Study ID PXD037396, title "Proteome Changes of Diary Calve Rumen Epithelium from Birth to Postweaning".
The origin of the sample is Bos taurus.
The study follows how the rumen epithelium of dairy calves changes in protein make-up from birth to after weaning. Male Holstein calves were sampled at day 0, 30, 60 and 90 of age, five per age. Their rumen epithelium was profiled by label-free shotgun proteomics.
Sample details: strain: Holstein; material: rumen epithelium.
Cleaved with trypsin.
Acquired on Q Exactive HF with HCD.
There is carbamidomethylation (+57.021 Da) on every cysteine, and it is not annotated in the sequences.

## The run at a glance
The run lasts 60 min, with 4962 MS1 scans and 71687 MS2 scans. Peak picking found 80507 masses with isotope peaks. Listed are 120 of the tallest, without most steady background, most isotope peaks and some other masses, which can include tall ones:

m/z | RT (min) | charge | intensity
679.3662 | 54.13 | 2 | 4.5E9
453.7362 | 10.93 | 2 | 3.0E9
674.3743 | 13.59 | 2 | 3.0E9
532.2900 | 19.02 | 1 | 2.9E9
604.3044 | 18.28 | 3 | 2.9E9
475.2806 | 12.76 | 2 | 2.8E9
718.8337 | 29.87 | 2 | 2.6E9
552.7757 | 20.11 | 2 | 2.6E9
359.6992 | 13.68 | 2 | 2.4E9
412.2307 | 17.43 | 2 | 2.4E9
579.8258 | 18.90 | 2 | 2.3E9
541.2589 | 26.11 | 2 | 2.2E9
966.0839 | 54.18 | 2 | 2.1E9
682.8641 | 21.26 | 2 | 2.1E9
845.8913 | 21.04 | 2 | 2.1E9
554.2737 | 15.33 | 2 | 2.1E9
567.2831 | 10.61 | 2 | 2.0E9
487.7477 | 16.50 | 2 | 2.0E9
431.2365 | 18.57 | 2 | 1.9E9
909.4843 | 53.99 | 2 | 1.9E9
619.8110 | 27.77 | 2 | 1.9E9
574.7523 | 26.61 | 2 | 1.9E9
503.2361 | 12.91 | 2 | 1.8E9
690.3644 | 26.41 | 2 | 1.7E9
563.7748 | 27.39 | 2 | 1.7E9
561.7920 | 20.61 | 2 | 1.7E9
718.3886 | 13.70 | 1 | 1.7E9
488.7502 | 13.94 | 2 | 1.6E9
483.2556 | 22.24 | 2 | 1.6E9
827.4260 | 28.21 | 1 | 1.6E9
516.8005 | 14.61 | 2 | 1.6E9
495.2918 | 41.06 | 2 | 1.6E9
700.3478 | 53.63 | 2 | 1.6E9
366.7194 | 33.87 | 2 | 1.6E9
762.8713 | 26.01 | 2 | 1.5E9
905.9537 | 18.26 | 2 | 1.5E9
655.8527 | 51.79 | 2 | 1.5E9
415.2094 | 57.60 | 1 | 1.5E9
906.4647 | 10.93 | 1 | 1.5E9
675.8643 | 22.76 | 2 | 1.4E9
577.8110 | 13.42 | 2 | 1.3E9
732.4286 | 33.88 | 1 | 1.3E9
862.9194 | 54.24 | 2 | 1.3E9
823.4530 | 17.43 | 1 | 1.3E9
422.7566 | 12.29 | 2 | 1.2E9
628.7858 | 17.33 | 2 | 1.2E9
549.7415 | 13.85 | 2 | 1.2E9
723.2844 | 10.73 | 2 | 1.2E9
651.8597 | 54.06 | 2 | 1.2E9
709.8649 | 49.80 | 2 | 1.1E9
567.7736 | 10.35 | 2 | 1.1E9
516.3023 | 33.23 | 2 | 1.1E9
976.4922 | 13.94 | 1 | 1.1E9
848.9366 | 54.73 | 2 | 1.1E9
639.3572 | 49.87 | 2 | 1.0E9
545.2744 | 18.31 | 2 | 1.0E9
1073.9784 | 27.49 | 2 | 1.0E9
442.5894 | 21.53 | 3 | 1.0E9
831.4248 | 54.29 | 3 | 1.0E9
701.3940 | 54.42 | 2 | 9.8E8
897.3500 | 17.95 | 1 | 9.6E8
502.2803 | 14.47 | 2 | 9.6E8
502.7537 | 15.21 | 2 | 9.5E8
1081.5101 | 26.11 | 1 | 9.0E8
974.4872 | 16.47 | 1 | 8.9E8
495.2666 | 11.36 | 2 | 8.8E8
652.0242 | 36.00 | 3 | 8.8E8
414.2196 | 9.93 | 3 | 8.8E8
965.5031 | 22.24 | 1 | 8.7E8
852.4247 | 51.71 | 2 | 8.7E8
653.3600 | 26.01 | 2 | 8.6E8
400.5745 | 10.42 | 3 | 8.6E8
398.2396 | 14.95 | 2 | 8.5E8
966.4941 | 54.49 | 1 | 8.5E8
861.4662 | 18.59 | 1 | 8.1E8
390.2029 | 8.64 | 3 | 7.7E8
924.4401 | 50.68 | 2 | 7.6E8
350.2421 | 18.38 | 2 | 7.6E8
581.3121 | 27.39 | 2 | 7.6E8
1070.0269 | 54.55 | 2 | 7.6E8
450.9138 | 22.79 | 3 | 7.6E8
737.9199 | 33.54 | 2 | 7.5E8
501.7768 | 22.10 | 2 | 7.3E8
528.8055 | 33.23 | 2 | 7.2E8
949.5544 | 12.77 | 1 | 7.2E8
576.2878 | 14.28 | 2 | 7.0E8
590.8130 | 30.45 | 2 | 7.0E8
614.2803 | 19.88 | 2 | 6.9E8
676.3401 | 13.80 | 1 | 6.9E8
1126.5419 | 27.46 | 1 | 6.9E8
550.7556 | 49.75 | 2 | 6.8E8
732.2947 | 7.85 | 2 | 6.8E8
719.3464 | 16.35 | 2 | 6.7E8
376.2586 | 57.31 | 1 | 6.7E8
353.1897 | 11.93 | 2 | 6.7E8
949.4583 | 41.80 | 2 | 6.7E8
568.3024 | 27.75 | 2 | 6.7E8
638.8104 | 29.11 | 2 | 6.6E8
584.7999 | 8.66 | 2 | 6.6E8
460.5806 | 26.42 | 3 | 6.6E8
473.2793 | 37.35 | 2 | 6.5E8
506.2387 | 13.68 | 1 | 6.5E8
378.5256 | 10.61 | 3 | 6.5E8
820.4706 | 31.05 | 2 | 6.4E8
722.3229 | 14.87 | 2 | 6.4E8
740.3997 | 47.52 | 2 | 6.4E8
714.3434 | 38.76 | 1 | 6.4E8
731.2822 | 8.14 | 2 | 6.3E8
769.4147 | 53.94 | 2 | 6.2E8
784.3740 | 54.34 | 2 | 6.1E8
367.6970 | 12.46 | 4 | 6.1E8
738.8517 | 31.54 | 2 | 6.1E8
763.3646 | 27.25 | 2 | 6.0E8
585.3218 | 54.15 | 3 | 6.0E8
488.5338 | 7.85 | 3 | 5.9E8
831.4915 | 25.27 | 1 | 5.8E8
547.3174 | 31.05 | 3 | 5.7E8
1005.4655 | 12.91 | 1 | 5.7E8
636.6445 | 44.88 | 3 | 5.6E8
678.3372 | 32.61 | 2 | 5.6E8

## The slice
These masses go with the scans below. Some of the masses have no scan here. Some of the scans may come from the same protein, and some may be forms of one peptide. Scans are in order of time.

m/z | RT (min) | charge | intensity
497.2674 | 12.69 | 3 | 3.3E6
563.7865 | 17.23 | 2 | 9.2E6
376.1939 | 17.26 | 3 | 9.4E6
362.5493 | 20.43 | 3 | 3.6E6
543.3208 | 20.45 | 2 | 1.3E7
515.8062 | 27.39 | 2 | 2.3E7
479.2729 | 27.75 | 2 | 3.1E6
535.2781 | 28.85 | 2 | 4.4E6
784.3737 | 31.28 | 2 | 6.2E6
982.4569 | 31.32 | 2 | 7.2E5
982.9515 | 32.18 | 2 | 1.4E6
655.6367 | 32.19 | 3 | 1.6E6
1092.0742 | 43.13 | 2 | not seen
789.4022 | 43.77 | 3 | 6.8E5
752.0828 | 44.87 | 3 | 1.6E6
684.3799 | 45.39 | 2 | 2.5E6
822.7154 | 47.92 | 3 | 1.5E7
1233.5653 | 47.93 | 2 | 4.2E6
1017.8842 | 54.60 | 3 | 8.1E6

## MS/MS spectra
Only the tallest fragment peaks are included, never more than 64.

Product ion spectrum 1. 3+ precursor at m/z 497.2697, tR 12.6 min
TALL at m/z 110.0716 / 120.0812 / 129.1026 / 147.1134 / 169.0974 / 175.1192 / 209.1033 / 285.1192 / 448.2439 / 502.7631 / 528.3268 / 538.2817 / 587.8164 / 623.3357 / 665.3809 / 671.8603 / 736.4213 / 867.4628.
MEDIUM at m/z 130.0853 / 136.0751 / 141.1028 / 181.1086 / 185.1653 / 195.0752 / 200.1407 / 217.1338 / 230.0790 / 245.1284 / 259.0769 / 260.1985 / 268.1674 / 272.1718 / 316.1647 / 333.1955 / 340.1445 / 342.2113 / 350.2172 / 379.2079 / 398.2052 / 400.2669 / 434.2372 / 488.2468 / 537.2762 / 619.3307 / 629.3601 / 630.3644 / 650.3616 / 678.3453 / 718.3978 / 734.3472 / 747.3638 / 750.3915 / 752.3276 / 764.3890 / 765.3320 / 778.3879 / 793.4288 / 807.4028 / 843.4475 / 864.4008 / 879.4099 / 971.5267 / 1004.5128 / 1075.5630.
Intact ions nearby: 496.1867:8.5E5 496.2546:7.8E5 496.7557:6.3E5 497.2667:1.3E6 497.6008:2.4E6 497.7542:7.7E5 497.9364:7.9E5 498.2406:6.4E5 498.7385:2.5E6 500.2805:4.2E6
Leading candidate: FPAVAHMAHQKPR (0.99)
Annotated peaks: 175.1192 [y1]; 272.1718 [y2]; 400.2669 [y3]; 528.3268 [y4]; 665.3809 [y5]; 333.1955 [y5 2+]; 736.4213 [y6]; 867.4628 [y7]; 434.2372 [y7 2+]; 1004.5128 [y8]; 502.7631 [y8 2+]; 1075.5630 [y9]; 538.2817 [y9 2+]; 587.8164 [y10 2+]; 671.8603 [y12 2+]; 448.2439 [y12 3+]; 245.1284 [b2]; 316.1647 [b3]; 623.3357 [b6]; 807.4028 [b8-H2O]; 217.1338 [a2]; 141.1028 [internal PA-CO]; 169.0974 [internal PA]; 181.1086 [internal AH-CO]; 209.1033 [internal AH]; 268.1674 [internal PAV]; 340.1445 [internal AHM]; 379.2079 [internal AVAH]; 110.0716 [imm(H)]; 120.0812 [imm(F)]

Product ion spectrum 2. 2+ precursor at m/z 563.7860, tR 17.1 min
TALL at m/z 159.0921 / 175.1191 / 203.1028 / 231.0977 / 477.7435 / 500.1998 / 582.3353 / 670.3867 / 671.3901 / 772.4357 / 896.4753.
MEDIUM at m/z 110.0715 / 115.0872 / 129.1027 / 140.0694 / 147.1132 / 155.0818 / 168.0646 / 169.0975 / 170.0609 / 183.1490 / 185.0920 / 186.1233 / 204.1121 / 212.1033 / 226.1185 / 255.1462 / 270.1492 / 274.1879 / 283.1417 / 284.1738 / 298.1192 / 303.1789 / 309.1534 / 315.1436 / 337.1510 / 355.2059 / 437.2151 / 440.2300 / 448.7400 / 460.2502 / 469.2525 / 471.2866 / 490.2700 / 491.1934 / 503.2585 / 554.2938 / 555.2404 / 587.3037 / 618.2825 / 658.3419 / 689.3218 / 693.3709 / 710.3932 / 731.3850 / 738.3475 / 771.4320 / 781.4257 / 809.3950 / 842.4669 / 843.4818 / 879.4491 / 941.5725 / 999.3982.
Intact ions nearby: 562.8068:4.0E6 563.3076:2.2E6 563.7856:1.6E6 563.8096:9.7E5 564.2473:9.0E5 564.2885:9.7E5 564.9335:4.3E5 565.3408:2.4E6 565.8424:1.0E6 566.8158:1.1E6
Leading candidate: TEWQLNAHK (0.99)
Annotated peaks: 147.1132 [y1]; 284.1738 [y2]; 355.2059 [y3]; 469.2525 [y4]; 582.3353 [y5]; 710.3932 [y6]; 896.4753 [y7]; 448.7400 [y7 2+]; 231.0977 [b2]; 129.1027 [y1-H2O]; 693.3709 [y6-NH3]; 879.4491 [y7-NH3]; 440.2300 [y7-NH3 2+]; 203.1028 [a2]; 110.0715 [imm(H)]; 159.0921 [imm(W)]

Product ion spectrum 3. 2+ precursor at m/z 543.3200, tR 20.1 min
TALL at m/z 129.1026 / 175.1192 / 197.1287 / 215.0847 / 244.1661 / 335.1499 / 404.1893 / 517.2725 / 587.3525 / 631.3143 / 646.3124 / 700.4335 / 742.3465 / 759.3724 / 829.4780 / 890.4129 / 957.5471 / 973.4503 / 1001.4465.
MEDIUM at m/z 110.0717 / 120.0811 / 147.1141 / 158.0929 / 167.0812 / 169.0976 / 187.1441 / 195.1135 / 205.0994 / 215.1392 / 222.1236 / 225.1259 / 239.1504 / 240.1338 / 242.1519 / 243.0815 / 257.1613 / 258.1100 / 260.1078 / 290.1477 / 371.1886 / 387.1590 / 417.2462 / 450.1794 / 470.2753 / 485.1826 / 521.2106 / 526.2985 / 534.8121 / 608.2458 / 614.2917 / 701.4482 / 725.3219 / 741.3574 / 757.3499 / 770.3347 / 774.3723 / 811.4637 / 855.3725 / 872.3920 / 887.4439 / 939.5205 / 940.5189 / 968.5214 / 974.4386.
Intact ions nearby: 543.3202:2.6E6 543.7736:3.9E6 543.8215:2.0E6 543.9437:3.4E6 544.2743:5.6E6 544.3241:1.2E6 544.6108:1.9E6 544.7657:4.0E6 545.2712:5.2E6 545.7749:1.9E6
Leading candidate: KQEIGILER (0.99)
Annotated peaks: 175.1192 [y1]; 417.2462 [y3]; 587.3525 [y5]; 700.4335 [y6]; 829.4780 [y7]; 257.1613 [b2]; 158.0929 [y1-NH3]; 811.4637 [y7-H2O]; 939.5205 [y8-H2O]; 940.5189 [y8-NH3]; 239.1504 [b2-H2O]; 240.1338 [b2-NH3]; 534.8121 [precursor-NH3 2+]

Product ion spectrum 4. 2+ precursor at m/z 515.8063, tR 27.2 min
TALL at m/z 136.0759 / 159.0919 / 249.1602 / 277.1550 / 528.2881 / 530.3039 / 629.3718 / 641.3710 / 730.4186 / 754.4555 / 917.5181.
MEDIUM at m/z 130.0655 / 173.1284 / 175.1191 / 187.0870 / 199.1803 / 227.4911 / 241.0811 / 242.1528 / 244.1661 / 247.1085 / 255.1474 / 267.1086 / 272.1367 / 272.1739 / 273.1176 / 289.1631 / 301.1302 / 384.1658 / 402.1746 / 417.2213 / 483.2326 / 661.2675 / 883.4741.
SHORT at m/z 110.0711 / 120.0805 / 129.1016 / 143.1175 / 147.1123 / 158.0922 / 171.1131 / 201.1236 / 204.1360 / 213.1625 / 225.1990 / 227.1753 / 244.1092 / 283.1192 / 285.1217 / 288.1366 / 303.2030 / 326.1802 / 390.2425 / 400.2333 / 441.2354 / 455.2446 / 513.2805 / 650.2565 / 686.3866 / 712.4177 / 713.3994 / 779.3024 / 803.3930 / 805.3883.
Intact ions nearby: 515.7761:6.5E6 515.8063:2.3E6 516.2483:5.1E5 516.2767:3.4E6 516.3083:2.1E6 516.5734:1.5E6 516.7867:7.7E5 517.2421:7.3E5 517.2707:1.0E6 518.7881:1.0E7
Leading candidate: IYIIQQPR (0.99)
Annotated peaks: 175.1191 [y1]; 272.1739 [y2]; 400.2333 [y3]; 528.2881 [y4]; 641.3710 [y5]; 754.4555 [y6]; 917.5181 [y7]; 277.1550 [b2]; 390.2425 [b3]; 158.0922 [y1-NH3]; 255.1474 [y2-NH3]; 249.1602 [a2]; 136.0759 [imm(Y)]

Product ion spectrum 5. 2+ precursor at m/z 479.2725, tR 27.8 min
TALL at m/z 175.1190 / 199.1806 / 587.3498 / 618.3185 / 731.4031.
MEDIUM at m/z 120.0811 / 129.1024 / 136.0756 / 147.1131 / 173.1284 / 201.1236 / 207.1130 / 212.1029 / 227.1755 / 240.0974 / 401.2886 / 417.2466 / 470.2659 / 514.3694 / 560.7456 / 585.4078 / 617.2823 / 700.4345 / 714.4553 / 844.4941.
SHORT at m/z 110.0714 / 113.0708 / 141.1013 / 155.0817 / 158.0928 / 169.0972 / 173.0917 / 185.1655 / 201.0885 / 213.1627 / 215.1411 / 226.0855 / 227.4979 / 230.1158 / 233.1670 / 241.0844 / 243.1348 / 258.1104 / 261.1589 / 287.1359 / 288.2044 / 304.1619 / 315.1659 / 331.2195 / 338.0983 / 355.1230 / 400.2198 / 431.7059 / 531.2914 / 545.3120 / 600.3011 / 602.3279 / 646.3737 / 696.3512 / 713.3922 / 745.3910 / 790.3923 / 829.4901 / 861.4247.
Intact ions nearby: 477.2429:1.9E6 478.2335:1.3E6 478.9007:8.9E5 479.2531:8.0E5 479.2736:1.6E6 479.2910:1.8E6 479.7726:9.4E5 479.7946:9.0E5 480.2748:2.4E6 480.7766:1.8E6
Relative to scan 3, the neutral mass is about 128.10 Da lighter. The peaks in common include scan 3's y1, y3, y5, y6 and y7.
Leading candidate: QEIGILER (0.98)
Annotated peaks: 175.1190 [y1]; 304.1619 [y2]; 417.2466 [y3]; 587.3498 [y5]; 700.4345 [y6]; 829.4901 [y7]; 258.1104 [b2]; 158.0928 [y1-NH3]; 287.1359 [y2-NH3]; 400.2198 [y3-NH3]; 240.0974 [b2-H2O]; 241.0844 [b2-NH3]; 230.1158 [a2]; 470.2659 [precursor-H2O 2+]

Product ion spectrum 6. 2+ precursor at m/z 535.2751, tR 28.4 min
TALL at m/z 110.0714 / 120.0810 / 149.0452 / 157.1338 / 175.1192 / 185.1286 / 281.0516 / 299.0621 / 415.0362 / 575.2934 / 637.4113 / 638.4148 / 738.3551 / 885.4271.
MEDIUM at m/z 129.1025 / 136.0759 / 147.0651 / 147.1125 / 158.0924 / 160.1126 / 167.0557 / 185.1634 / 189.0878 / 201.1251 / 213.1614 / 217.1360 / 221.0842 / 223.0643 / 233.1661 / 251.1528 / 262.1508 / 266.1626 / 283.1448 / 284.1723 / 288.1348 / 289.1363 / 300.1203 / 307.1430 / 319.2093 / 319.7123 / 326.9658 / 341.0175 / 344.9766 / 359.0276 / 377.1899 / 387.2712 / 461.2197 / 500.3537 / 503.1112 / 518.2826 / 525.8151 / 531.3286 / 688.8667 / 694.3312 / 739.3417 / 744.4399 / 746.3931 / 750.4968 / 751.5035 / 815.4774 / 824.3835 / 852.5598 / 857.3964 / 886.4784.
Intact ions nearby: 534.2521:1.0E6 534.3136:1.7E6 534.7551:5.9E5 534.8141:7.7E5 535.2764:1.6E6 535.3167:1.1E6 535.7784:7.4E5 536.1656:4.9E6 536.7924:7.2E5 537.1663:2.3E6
Leading candidate: ALFYGSFHK (0.99)
Annotated peaks: 147.1125 [y1]; 284.1723 [y2]; 575.2934 [y5]; 738.3551 [y6]; 885.4271 [y7]; 185.1286 [b2]; 129.1025 [y1-H2O]; 266.1626 [y2-H2O]; 157.1338 [a2]; 110.0714 [imm(H)]; 120.0810 [imm(F)]; 136.0759 [imm(Y)]

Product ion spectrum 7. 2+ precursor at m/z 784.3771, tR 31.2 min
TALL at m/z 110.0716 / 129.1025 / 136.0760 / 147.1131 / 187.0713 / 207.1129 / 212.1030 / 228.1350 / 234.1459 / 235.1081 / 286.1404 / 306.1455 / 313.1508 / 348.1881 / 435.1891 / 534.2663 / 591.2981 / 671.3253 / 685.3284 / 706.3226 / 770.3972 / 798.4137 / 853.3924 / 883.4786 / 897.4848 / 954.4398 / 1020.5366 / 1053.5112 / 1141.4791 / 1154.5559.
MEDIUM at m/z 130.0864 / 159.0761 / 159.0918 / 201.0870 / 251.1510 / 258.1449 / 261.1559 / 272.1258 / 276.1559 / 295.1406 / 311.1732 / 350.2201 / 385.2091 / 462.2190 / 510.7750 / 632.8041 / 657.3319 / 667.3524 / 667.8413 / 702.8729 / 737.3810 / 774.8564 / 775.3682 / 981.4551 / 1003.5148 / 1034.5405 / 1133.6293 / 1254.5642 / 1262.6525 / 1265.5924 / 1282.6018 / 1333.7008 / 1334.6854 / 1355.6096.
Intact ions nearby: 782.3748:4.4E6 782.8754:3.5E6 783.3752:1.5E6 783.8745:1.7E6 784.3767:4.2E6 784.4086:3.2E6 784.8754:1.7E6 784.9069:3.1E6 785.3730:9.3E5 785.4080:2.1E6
Leading candidate: GEVQTVTFDTDEVK (0.95)
Annotated peaks: 147.1131 [y1]; 591.2981 [y5]; 706.3226 [y6]; 853.3924 [y7]; 954.4398 [y8]; 1053.5112 [y9]; 1154.5559 [y10]; 1282.6018 [y11]; 187.0713 [b2]; 286.1404 [b3]; 129.1025 [y1-H2O]; 130.0864 [y1-NH3]; 1265.5924 [y11-NH3]; 632.8041 [y11-H2O 2+]; 159.0761 [a2]; 258.1449 [a3]; 775.3682 [precursor-H2O 2+]
Likely co-fragmented peptide: YAAELHLVHWNSK, charge 2, m/z 784.41; its peaks: 234.1459 [y2]; 235.1081 [b2]; 306.1455 [b3]; 348.1881 [y3]; 435.1891 [b4]; 534.2663 [y4]; 671.3253 [y5]; 685.3284 [b6]; 770.3972 [y6]; 798.4137 [b7]; 883.4786 [y7]; 897.4848 [b8]; 1020.5366 [y8]; 1034.5405 [b9]; 1333.7008 [y11]

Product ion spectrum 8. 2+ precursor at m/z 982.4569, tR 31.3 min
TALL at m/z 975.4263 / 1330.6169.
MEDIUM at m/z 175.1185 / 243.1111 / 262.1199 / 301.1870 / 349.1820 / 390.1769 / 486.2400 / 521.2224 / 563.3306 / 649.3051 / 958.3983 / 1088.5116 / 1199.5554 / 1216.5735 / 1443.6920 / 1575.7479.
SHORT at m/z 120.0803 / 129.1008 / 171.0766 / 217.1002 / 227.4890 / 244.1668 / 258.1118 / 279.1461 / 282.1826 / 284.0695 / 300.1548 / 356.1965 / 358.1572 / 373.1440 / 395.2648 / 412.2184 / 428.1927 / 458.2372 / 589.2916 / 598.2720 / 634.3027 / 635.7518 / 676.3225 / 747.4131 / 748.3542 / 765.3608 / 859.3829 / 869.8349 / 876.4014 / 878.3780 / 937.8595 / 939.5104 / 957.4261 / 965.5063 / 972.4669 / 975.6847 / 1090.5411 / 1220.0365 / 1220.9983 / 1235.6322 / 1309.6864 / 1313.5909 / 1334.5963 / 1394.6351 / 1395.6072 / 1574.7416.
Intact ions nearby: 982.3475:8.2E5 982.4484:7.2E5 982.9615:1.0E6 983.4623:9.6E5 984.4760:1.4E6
Leading candidate: FNQMLNQIPNDYHSSR (0.99)
Annotated peaks: 175.1185 [y1]; 349.1820 [y3]; 486.2400 [y4]; 649.3051 [y5]; 878.3780 [y7]; 975.4263 [y8]; 1088.5116 [y9]; 1216.5735 [y10]; 1330.6169 [y11]; 1443.6920 [y12]; 1574.7416 [y13]; 262.1199 [b2]; 390.1769 [b3]; 521.2224 [b4]; 634.3027 [b5]; 748.3542 [b6]; 876.4014 [b7]; 957.4261 [y8-H2O]; 958.3983 [y8-NH3]; 1199.5554 [y10-NH3]; 1313.5909 [y11-NH3]; 373.1440 [b3-NH3]; 859.3829 [b7-NH3]; 972.4669 [b8-NH3]; 243.1111 [internal NQ]; 120.0803 [imm(F)]; 1575.7479 [y13 13C]

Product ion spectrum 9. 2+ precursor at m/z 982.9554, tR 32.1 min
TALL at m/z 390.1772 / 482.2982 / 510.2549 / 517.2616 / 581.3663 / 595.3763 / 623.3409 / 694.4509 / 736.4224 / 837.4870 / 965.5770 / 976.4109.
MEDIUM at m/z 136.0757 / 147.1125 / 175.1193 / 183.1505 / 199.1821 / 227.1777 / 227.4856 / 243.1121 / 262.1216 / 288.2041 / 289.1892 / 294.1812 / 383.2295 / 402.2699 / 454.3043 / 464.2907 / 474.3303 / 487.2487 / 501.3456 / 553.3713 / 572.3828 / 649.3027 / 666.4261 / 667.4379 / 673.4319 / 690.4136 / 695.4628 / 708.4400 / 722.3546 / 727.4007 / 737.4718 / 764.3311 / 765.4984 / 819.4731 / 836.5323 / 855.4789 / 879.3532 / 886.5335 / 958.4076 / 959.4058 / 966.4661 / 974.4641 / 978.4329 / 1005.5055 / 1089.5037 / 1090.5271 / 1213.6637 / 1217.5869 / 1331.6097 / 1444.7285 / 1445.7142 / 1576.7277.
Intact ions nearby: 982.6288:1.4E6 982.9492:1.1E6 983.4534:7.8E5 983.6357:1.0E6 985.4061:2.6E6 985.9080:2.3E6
Compared with scan 8, the neutral mass is about 1.00 Da heavier. Recurring here: that scan's b2, b3, y1 and y5. Shifted by that mass: scan 8's y8 to 976.4109, y9 to 1089.5037, y11 to 1331.6097.
Leading candidate: FNQMLNQIPN[Deamidated]DYHSSR (0.99)
Annotated peaks: 175.1193 [y1]; 649.3027 [y5]; 764.3311 [y6]; 879.3532 [y7]; 976.4109 [y8]; 1089.5037 [y9]; 1331.6097 [y11]; 262.1216 [b2]; 390.1772 [b3]; 958.4076 [y8-H2O]; 136.0757 [imm(Y)]; 959.4058 [y8-H2O 13C]

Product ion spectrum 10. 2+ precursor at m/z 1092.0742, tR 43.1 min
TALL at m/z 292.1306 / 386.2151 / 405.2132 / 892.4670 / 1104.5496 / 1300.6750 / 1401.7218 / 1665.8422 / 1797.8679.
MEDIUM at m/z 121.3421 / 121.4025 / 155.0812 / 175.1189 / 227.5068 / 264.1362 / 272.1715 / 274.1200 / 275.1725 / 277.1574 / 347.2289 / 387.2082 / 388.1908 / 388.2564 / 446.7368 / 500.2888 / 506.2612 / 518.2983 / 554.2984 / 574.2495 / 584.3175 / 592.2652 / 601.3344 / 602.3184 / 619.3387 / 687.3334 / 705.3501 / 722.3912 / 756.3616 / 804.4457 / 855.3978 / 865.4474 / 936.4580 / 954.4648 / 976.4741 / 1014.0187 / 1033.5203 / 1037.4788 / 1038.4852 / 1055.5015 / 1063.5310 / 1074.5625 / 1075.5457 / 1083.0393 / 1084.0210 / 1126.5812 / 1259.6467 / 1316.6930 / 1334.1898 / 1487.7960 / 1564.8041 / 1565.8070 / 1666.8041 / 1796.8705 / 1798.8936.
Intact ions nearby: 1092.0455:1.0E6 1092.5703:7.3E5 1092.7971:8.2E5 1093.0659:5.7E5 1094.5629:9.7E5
Leading candidate: QYLITYTPVAGGDTQEVTVK (0.99)
Annotated peaks: 347.2289 [y3]; 804.4457 [y7]; 1033.5203 [y10]; 1104.5496 [y11]; 602.3184 [y12 2+]; 1300.6750 [y13]; 1401.7218 [y14]; 1564.8041 [y15]; 1665.8422 [y16]; 292.1306 [b2]; 405.2132 [b3]; 518.2983 [b4]; 619.3387 [b5]; 274.1200 [b2-H2O]; 387.2082 [b3-H2O]; 388.1908 [b3-NH3]; 500.2888 [b4-H2O]; 601.3344 [b5-H2O]; 865.4474 [b7-H2O]; 264.1362 [a2]; 1083.0393 [precursor-H2O 2+]; 277.1574 [internal YL]; 1565.8070 [y15 13C]

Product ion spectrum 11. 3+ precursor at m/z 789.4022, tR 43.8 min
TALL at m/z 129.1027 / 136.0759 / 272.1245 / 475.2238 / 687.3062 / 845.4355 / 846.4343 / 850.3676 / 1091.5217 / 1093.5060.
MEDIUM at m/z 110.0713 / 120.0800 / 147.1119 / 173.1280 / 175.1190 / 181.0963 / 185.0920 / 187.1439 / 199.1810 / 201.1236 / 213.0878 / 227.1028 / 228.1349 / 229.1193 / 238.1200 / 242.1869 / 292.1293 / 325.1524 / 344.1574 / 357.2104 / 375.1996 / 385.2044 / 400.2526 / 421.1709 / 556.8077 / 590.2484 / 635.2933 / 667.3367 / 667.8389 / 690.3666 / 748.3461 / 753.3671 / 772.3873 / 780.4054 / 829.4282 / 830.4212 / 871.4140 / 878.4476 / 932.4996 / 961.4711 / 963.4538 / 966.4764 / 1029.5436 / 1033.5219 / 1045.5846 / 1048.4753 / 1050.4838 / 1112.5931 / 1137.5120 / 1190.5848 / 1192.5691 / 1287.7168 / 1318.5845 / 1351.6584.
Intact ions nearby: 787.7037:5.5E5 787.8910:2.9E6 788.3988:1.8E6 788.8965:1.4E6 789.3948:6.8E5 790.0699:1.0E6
Leading candidate: LKPDTPYTITVSSLYPDGEGGR (0.90)
Annotated peaks: 175.1190 [y1]; 475.2238 [y5]; 238.1200 [y5 2+]; 590.2484 [y6]; 687.3062 [y7]; 344.1574 [y7 2+]; 850.3676 [y8]; 963.4538 [y9]; 1050.4838 [y10]; 1137.5120 [y11]; 242.1869 [b2]; 1029.5436 [b9]; 1112.5931 [b10-H2O]; 556.8077 [b10-H2O 2+]; 966.4764 [b18-NH3 2+]; 136.0759 [imm(Y)]

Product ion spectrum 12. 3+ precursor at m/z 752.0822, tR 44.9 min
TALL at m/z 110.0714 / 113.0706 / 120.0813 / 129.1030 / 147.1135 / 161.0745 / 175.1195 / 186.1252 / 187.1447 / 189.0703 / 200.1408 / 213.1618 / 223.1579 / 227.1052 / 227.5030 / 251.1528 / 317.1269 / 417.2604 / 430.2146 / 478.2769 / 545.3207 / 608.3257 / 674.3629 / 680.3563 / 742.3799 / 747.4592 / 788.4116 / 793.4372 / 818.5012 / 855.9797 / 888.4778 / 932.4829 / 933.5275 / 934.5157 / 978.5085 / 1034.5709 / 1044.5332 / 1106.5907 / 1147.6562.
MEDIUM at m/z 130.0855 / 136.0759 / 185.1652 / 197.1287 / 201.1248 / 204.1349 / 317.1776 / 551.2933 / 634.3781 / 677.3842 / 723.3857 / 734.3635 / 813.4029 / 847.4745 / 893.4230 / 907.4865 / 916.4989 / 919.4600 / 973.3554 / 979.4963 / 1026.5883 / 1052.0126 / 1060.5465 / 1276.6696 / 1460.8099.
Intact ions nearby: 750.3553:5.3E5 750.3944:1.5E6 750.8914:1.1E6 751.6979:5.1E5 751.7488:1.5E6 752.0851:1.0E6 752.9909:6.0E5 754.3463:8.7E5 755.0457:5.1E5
Leading candidate: GMQLLHINAQLTDALRPPHK as its M+1 isotope (0.90)
Annotated peaks: 147.1135 [y1]; 478.2769 [y4]; 634.3781 [y5]; 747.4592 [y6]; 818.5012 [y7]; 933.5275 [y8]; 1034.5709 [y9]; 1147.6562 [y10]; 1460.8099 [y13]; 855.9797 [y15 2+]; 189.0703 [b2]; 317.1269 [b3]; 430.2146 [b4]; 680.3563 [b6]; 793.4372 [b7]; 907.4865 [b8]; 978.5085 [b9]; 1106.5907 [b10]; 888.4778 [b16 2+]; 129.1030 [y1-H2O]; 130.0855 [y1-NH3]; 916.4989 [y8-NH3]; 847.4745 [y15-NH3 2+]; 161.0745 [a2]; 223.1579 [internal LH-CO]; 251.1528 [internal LH]; 110.0714 [imm(H)]

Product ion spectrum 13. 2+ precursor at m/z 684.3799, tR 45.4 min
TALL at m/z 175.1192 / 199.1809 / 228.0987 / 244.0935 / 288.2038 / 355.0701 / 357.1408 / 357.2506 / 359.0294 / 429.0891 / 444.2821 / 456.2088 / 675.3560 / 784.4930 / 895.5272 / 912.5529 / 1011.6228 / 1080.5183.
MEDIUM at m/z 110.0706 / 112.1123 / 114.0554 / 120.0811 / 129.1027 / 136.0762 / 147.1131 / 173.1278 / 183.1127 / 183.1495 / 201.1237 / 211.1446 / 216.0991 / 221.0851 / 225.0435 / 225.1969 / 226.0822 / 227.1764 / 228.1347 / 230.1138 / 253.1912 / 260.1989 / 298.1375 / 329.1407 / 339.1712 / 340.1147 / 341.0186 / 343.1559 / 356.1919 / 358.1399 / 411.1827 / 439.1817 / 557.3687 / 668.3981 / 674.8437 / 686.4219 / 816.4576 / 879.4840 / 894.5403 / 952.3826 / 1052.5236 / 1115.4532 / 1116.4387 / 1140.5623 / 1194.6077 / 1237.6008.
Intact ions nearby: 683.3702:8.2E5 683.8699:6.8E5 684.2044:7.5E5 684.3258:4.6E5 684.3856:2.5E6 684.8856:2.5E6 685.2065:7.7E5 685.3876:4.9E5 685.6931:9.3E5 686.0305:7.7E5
Leading candidate: [Acetyl]-ANEVQVQLSPLK (0.99)
Annotated peaks: 147.1131 [y1]; 260.1989 [y2]; 357.2506 [y3]; 444.2821 [y4]; 557.3687 [y5]; 784.4930 [y7]; 912.5529 [y8]; 1011.6228 [y9]; 114.0554 [b1]; 228.0987 [b2]; 357.1408 [b3]; 456.2088 [b4]; 129.1027 [y1-H2O]; 668.3981 [y6-NH3]; 894.5403 [y8-H2O]; 895.5272 [y8-NH3]; 340.1147 [b3-NH3]; 439.1817 [b4-NH3]; 173.1278 [internal LS-CO]; 183.1127 [internal LS-H2O]; 183.1495 [internal PL-CO]; 201.1237 [internal LS]; 211.1446 [internal PL]; 216.0991 [internal NE-CO]; 226.0822 [internal NE-H2O]; 228.1347 [internal VQ]; 244.0935 [internal NE]; 356.1919 [internal QVQ]

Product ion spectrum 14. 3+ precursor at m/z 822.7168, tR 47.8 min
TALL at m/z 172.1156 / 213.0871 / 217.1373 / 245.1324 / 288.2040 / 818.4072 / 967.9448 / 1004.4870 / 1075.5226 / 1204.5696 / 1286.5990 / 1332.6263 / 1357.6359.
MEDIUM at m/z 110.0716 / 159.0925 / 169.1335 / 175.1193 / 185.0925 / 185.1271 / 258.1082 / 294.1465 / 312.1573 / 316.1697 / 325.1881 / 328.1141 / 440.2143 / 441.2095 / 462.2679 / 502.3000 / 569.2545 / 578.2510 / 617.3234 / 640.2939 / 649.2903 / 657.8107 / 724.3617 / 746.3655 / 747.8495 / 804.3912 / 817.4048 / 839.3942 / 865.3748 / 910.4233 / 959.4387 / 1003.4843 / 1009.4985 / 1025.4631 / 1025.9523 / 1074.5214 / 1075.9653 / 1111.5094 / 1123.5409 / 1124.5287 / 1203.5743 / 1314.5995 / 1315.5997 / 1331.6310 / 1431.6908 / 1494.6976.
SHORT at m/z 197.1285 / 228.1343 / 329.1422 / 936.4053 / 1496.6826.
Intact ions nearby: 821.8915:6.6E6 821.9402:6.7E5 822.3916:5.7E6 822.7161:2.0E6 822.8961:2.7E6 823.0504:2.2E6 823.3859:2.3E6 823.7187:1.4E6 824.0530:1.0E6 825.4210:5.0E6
Leading candidate: MIATDPDDIHAYNVADFDSLSR (0.99)
Annotated peaks: 175.1193 [y1]; 462.2679 [y4]; 724.3617 [y6]; 839.3942 [y7]; 910.4233 [y8]; 1009.4985 [y9]; 1123.5409 [y10]; 1286.5990 [y11]; 1357.6359 [y12]; 1494.6976 [y13]; 747.8495 [y13 2+]; 804.3912 [y14 2+]; 967.9448 [y17 2+]; 1025.4631 [y18 2+]; 1111.5094 [y20 2+]; 245.1324 [b2]; 316.1697 [b3]; 959.4387 [y17-NH3 2+]; 936.4053 [b17-H2O 2+]; 217.1373 [a2]; 328.1141 [internal DPD]; 649.2903 [internal PDDIHA]; 110.0716 [imm(H)]

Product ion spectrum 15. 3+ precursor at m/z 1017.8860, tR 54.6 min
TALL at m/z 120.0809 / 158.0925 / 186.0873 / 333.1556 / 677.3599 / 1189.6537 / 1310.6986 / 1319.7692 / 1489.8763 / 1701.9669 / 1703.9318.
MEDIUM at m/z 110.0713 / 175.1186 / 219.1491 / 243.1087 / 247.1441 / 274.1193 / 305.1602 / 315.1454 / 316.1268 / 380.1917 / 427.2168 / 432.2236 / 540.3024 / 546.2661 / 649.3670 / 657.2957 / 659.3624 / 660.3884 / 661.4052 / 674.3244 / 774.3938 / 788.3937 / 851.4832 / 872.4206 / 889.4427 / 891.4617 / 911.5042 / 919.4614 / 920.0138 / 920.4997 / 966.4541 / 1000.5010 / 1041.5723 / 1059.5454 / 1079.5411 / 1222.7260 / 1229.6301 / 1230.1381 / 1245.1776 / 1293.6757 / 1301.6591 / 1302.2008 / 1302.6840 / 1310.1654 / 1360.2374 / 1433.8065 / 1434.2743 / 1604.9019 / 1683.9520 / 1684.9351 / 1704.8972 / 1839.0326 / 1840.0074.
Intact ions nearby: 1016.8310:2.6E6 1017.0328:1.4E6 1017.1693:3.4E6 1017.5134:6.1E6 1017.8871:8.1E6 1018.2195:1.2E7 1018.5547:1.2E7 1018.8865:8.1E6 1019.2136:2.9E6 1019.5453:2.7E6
Leading candidate: NAFVNQPTVELHPN[Deamidated]GLPPSYTIILLFR (0.99)
Annotated peaks: 175.1186 [y1]; 1222.7260 [y10]; 1319.7692 [y11]; 660.3884 [y11 2+]; 1489.8763 [y13]; 1604.9019 [y14]; 1701.9669 [y15]; 851.4832 [y15 2+]; 1839.0326 [y16]; 920.0138 [y16 2+]; 1189.6537 [y21 2+]; 1310.6986 [y23 2+]; 1360.2374 [y24 2+]; 186.0873 [b2]; 333.1556 [b3]; 432.2236 [b4]; 546.2661 [b5]; 674.3244 [b6]; 872.4206 [b8]; 1683.9520 [y15-H2O]; 1684.9351 [y15-NH3]; 911.5042 [y16-NH3 2+]; 1245.1776 [y22-NH3 2+]; 1302.2008 [y23-NH3 2+]; 315.1454 [b3-H2O]; 316.1268 [b3-NH3]; 657.2957 [b6-NH3]; 158.0925 [a2]; 305.1602 [a3]; 219.1491 [internal FV-CO]; 243.1087 [internal NQ]; 247.1441 [internal FV]; 380.1917 [internal ELH]; 427.2168 [internal PTVE]; 540.3024 [internal PTVEL]; 677.3599 [internal PTVELH]; 110.0713 [imm(H)]; 120.0809 [imm(F)]

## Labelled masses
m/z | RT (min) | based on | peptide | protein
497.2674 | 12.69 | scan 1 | FPAVAHMAHQKPR | DAPL1
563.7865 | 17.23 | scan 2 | TEWQLNAHK | COL12A1
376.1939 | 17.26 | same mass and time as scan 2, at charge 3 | TEWQLNAHK | COL12A1
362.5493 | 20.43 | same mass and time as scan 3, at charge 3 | KQEIGILER | DAPL1
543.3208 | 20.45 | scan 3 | KQEIGILER | DAPL1
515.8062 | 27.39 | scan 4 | IYIIQQPR | DAPL1
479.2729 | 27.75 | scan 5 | QEIGILER | DAPL1
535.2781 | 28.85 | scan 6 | ALFYGSFHK | COL12A1
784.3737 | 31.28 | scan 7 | GEVQTVTFDTDEVK | COL12A1
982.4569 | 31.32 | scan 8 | FNQMLNQIPNDYHSSR | COL12A1
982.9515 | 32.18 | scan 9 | FNQMLNQIPN[Deamidated]DYHSSR | COL12A1
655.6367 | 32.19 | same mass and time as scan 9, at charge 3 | FNQMLNQIPN[Deamidated]DYHSSR | COL12A1
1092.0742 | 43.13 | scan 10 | QYLITYTPVAGGDTQEVTVK | COL12A1
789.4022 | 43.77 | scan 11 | LKPDTPYTITVSSLYPDGEGGR | COL12A1
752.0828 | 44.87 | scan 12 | GMQLLHINAQLTDALRPPHK as its M+1 isotope | IFI30
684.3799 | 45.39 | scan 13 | [Acetyl]-ANEVQVQLSPLK | DAPL1
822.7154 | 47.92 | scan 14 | MIATDPDDIHAYNVADFDSLSR | COL12A1
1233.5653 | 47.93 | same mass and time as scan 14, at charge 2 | MIATDPDDIHAYNVADFDSLSR | COL12A1
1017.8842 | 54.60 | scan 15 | NAFVNQPTVELHPN[Deamidated]GLPPSYTIILLFR | COL12A1

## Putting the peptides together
- Scans 1, 3, 4, 5 and 13: 5 peptides of Death-associated protein-like 1 (DAPL1, A2VEA7). These scans cover residues 2-13, 30-38, 74-86 and 98-105 of its 107 residues.
- Scans 2, 6, 7, 8, 9, 10, 11, 14 and 15: 8 peptides of Collagen alpha-1(XII) chain (COL12A1, F1N401). These scans cover residues 843-862, 1249-1257, 1345-1366, 1815-1836, 2560-2586, 2630-2652 and 2925-2940 of its 3065 residues.